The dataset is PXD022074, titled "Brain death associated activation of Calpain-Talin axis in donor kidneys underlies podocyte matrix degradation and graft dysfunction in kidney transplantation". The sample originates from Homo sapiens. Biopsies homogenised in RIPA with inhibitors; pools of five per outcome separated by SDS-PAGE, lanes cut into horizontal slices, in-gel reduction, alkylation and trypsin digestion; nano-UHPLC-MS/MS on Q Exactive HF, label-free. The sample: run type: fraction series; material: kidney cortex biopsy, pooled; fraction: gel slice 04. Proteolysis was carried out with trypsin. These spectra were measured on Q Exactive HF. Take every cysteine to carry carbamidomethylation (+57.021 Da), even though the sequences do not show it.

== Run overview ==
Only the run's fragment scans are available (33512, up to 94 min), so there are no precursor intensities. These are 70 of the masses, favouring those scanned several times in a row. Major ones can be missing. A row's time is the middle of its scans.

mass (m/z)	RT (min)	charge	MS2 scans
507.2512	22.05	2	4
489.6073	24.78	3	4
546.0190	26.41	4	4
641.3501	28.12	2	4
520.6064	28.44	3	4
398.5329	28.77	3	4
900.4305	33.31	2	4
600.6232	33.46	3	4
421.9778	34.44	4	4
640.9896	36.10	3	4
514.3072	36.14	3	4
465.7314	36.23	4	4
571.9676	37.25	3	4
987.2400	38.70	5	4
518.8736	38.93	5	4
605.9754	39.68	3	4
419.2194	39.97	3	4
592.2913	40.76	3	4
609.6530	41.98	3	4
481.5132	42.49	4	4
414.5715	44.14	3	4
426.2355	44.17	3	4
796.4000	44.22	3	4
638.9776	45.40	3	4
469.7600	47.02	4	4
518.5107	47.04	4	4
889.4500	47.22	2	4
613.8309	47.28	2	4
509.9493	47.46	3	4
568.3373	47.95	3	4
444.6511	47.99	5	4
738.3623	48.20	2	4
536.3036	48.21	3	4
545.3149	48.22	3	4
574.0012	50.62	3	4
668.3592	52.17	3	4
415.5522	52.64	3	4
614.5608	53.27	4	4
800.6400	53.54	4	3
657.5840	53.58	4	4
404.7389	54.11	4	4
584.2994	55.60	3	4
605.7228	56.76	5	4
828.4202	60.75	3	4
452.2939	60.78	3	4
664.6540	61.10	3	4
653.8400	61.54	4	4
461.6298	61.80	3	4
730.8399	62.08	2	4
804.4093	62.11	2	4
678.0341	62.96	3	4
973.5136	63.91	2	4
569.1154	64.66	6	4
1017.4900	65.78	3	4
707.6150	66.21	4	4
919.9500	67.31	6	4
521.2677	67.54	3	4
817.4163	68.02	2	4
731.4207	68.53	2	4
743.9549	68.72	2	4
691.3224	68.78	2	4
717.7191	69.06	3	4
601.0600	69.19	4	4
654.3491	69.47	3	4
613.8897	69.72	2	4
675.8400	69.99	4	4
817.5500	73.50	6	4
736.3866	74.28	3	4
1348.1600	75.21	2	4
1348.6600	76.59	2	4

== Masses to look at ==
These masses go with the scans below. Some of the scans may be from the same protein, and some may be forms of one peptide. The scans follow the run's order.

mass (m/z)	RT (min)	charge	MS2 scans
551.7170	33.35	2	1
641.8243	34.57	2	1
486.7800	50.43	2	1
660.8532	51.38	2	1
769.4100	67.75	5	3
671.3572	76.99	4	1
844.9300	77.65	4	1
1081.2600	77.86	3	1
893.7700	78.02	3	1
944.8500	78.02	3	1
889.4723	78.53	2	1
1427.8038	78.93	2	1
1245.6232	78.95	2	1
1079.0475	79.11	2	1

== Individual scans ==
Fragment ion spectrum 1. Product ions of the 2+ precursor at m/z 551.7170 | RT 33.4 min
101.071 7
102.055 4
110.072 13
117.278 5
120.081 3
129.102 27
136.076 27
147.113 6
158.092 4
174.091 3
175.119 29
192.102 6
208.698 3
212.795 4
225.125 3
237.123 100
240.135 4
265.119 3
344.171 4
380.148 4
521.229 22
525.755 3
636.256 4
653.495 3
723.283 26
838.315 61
Likeliest peptide: TYDSDCWR (99%)
Fragment ions: 175.119: y1+, 521.229: y3+, 636.256: y4+, 723.283: y5+, 838.315: y6+, 265.119: b2+, 380.148: b3+, 158.092: y1-NH3+, 344.171: y2-NH3+, 237.123: a2+, 136.076: Imm-Y

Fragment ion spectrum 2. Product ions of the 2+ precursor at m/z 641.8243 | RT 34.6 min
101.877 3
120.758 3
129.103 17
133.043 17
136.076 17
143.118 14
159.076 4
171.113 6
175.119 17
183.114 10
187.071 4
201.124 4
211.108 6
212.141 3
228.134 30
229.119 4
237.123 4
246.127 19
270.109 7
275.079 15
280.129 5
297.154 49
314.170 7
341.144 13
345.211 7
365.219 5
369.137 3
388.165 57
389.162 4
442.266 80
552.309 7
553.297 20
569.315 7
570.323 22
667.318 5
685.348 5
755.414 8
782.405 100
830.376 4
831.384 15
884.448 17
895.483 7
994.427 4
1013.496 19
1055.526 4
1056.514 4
Likeliest peptide: INCIPDQPPTK (99%)
Fragment ions: 345.211: y3+, 442.266: y4+, 570.323: y5+, 685.348: y6+, 782.405: y7+, 895.483: y8+, 1055.526: y9+, 228.134: b2+, 388.165: b3+, 129.103: y1-H2O+, 552.309: y5-H2O+, 553.297: y5-NH3+, 211.108: b2-NH3+, 275.079: internal-NC, 341.144: internal-PDQ, 133.043: Imm-C(cam)

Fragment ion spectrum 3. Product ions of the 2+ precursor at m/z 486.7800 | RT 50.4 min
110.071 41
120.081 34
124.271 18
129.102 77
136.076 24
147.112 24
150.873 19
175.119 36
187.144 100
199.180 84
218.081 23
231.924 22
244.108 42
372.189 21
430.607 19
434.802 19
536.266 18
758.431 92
Likeliest peptide: no peptide assigned

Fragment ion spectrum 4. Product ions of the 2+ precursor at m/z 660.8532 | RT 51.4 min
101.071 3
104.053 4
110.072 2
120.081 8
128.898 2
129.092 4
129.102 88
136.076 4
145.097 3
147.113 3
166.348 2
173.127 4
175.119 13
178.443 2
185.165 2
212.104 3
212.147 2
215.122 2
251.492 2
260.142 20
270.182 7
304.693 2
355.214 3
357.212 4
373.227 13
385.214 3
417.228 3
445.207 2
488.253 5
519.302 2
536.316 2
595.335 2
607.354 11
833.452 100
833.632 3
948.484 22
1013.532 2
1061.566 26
Likeliest peptide: MKIDPEAFITR (99%)
Fragment ions: 175.119: y1+, 536.316: y4+, 607.354: y5+, 833.452: y7+, 417.228: y7++, 948.484: y8+, 1061.566: y9+, 595.335: y10++, 260.142: b2+, 373.227: b3+, 488.253: b4+, 519.302: y4-NH3+, 355.214: b3-H2O+, 357.212: internal-KID, 445.207: internal-PEAF, 104.053: Imm-M, 120.081: Imm-F

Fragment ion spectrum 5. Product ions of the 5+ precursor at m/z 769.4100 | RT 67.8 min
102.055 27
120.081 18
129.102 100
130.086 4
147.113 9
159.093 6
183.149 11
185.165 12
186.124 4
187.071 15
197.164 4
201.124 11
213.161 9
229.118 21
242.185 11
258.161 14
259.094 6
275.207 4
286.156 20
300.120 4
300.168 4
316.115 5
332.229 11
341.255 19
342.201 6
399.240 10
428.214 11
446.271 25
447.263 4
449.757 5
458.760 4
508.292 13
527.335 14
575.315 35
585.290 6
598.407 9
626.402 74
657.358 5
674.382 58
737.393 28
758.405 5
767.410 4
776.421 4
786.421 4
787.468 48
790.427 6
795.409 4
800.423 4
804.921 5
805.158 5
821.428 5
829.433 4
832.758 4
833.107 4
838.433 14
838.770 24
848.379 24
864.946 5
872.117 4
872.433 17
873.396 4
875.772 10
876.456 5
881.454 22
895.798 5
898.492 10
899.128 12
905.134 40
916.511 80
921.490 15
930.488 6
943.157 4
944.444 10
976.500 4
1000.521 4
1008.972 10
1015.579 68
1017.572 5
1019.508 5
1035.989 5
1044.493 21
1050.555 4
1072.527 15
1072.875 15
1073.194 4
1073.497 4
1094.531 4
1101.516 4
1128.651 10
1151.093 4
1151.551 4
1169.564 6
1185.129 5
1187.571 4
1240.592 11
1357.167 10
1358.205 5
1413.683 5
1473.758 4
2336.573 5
Likeliest peptide: none found

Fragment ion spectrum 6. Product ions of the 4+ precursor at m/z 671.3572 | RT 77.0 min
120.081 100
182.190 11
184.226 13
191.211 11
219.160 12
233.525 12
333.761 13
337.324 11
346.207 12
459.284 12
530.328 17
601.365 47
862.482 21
Likeliest peptide: EPHGWVVDLVNKFGELGGFAAIQAK (60%); none of these (40%)
Fragment ions: 346.207: y3+, 530.328: y5+, 601.365: y6+, 862.482: y9+, 120.081: Imm-F

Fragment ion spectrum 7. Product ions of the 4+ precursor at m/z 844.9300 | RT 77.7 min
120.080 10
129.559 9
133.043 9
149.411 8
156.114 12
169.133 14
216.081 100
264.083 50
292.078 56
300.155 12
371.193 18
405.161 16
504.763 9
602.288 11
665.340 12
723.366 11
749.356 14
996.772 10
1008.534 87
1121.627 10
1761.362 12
Likeliest peptide: CMLDAALATLNTHGKEN[Deamidated]VNSLLPVFEEFLK as its M+1 isotope (15%); CMLDAALATLNTHGKENVN[Deamidated]SLLPVFEEFLK as its M+1 isotope (15%); CMLDAALATLN[Deamidated]THGKENVNSLLPVFEEFLK as its M+1 isotope (15%); CMLDAALATLNTHGKENVNSLLPVFEEFLK as its M+2 isotope (10%); none of these (45%)
A deamidated peptide is hard to tell from a heavier isotope of the unmodified one.
Fragment ions, assuming the first: 665.340: y5+, 1008.534: y8+, 1121.627: y9+, 292.078: b2+, 405.161: b3+, 133.043: a1+, 264.083: a2+, 300.155: internal-LDA, 371.193: internal-LDAA, 120.080: Imm-F

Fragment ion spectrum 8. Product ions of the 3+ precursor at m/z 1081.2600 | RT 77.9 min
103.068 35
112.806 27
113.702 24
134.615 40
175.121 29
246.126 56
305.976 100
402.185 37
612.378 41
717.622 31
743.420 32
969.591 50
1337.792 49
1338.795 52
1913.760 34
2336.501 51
Likeliest peptide: CLQTLLDTKFVHFIDAPSLALIMPIVQR as its M+2 isotope (60%); none of these (40%)
Fragment ions: 175.121: y1+, 612.378: y5+, 743.420: y6+, 969.591: y8+, 1337.792: y12+, 402.185: b3+, 246.126: a2+, 1338.795: y12+ iso1

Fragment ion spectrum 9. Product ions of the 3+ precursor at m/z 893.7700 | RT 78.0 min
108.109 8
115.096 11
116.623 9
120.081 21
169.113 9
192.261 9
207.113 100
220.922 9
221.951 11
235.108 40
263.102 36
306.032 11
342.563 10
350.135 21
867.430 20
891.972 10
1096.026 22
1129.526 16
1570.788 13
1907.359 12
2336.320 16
Likeliest peptide: SFDACQWLVEYFISSEGRELIK as its M+2 isotope (55%); SFDACQ[Deamidated]WLVEYFISSEGRELIK as its M+1 isotope (5%); none of these (40%)
A deamidated peptide is hard to tell from a heavier isotope of the unmodified one.
Fragment ions, assuming the first: 1570.788: y13+, 891.972: y15++, 235.108: b2+, 350.135: b3+, 207.113: a2+, 263.102: internal-FD, 120.081: Imm-F

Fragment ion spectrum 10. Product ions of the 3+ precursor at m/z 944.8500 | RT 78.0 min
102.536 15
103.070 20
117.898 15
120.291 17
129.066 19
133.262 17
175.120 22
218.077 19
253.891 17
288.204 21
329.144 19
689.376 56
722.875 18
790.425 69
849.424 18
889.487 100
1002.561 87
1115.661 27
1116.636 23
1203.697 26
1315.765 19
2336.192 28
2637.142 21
Likeliest peptide: QQSVSTKDSLIAGEALSLLVTCLQLR as its M+2 isotope (85%); none of these (15%)
Fragment ions: 175.120: y1+, 288.204: y2+, 689.376: y5+, 790.425: y6+, 889.487: y7+, 1002.561: y8+, 1115.661: y9+, 1315.765: y11+, 722.875: b14++, 849.424: b17-H2O++, 129.066: internal-AG, 329.144: internal-AGEA

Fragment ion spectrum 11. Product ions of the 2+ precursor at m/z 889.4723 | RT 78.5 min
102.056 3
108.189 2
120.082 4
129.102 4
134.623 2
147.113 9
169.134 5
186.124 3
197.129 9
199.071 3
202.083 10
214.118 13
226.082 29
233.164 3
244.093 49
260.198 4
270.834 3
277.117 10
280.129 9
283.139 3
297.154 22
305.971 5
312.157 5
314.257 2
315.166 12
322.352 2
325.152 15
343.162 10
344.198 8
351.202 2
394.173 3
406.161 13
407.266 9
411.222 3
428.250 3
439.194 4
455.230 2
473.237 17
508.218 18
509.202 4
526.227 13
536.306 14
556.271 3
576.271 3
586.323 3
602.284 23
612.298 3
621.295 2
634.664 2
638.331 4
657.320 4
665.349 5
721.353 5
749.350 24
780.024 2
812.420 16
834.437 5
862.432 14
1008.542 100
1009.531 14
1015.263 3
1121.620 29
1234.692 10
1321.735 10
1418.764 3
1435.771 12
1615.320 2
Likeliest peptide: ENVNSLLPVFEEFLK (99%)
Fragment ions: 147.113: y1+, 260.198: y2+, 407.266: y3+, 536.306: y4+, 665.349: y5+, 812.420: y6+, 1008.542: y8+, 1121.620: y9+, 1321.735: y11+, 1435.771: y12+, 244.093: b2+, 343.162: b3+, 657.320: b6+, 129.102: y1-H2O+, 1418.764: y12-NH3+, 226.082: b2-H2O+, 325.152: b3-H2O+, 439.194: b4-H2O+, 526.227: b5-H2O+, 102.056: a1+, 315.166: a3+, 169.134: internal-PV-CO, 186.124: internal-NV-CO, 197.129: internal-PV, 202.083: internal-NS, 214.118: internal-NV, 277.117: internal-FE, 344.198: internal-PVF, 406.161: internal-FEE, 428.250: internal-NSLL, 473.237: internal-PVFE, 602.284: internal-PVFEE, 749.350: internal-PVFEEF, 120.082: Imm-F

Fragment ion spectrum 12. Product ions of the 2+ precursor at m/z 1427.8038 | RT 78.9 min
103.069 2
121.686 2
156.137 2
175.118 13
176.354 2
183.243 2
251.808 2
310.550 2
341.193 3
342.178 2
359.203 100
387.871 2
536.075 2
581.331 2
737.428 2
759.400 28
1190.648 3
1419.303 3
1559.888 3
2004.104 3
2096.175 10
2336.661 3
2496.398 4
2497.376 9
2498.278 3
Likeliest peptide: [Gln->pyro-Glu]-QIGSVIRNPEILAIAPVLLDALTDPSR (90%)
Fragment ions: 175.118: y1+, 359.203: y3+, 759.400: y7+, 581.331: b6+, 737.428: b7+, 1190.648: b11+, 2496.398: b24+, 341.193: y3-H2O+, 342.178: y3-NH3+

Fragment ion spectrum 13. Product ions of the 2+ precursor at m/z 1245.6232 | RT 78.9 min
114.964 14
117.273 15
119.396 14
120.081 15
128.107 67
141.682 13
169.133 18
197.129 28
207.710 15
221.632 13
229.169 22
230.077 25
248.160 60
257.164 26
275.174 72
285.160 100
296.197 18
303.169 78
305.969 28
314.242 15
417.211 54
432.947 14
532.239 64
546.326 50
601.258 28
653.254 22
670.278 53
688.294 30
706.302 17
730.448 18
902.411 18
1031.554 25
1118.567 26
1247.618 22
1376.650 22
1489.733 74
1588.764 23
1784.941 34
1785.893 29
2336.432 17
Likeliest peptide: [Acetyl]-LFNDSSPVVLEESWDALNAITK (90%)
Fragment ions: 248.160: y2+, 546.326: y5+, 730.448: y7+, 1031.554: y9+, 1118.567: y10+, 1247.618: y11+, 1376.650: y12+, 1489.733: y13+, 1784.941: y16+, 303.169: b2+, 417.211: b3+, 532.239: b4+, 706.302: b6+, 902.411: b8+, 285.160: b2-H2O+, 601.258: b5-H2O+, 688.294: b6-H2O+, 128.107: a1+, 275.174: a2+, 169.133: internal-PV-CO, 197.129: internal-PV, 230.077: internal-ND, 296.197: internal-PVV, 120.081: Imm-F

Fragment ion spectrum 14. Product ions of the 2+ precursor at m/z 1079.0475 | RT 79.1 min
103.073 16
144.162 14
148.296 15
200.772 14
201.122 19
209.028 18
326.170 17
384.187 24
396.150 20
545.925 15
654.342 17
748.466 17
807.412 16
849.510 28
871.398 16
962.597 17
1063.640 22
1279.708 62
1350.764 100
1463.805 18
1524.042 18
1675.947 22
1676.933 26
Likeliest peptide: no confident match

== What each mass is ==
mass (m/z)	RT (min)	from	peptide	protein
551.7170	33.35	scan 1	TYDSDCWR	AGRN
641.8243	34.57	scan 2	INCIPDQPPTK	MGAM
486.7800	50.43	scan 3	not assigned	-
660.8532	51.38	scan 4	MKIDPEAFITR	GCN1
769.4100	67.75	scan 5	not assigned	-
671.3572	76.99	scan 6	EPHGWVVDLVNKFGELGGFAAIQAK (uncertain)	USP24, if the peptide is right
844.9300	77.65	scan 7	CMLDAALATLNTHGKEN[Deamidated]VNSLLPVFEEFLK as its M+1 isotope (only a guess)	GCN1, if the peptide is right
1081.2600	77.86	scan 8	CLQTLLDTKFVHFIDAPSLALIMPIVQR as its M+2 isotope (uncertain)	GCN1, if the peptide is right
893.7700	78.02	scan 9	SFDACQWLVEYFISSEGRELIK as its M+2 isotope (uncertain)	USP24, if the peptide is right
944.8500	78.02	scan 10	QQSVSTKDSLIAGEALSLLVTCLQLR as its M+2 isotope	USP24
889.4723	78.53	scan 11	ENVNSLLPVFEEFLK	GCN1
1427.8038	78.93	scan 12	[Gln->pyro-Glu]-QIGSVIRNPEILAIAPVLLDALTDPSR	GCN1
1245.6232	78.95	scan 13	[Acetyl]-LFNDSSPVVLEESWDALNAITK	GCN1
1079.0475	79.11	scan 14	not assigned	-

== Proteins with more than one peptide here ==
- Scans 4, 11, 12 and 13: 4 peptides of Stalled ribosome sensor GCN1 (GCN1, Q92616). These scans cover residues 694-704, 1290-1304, 1564-1590 and 2200-2221 of its 2671 residues. Scans 7 and 8 may belong here too.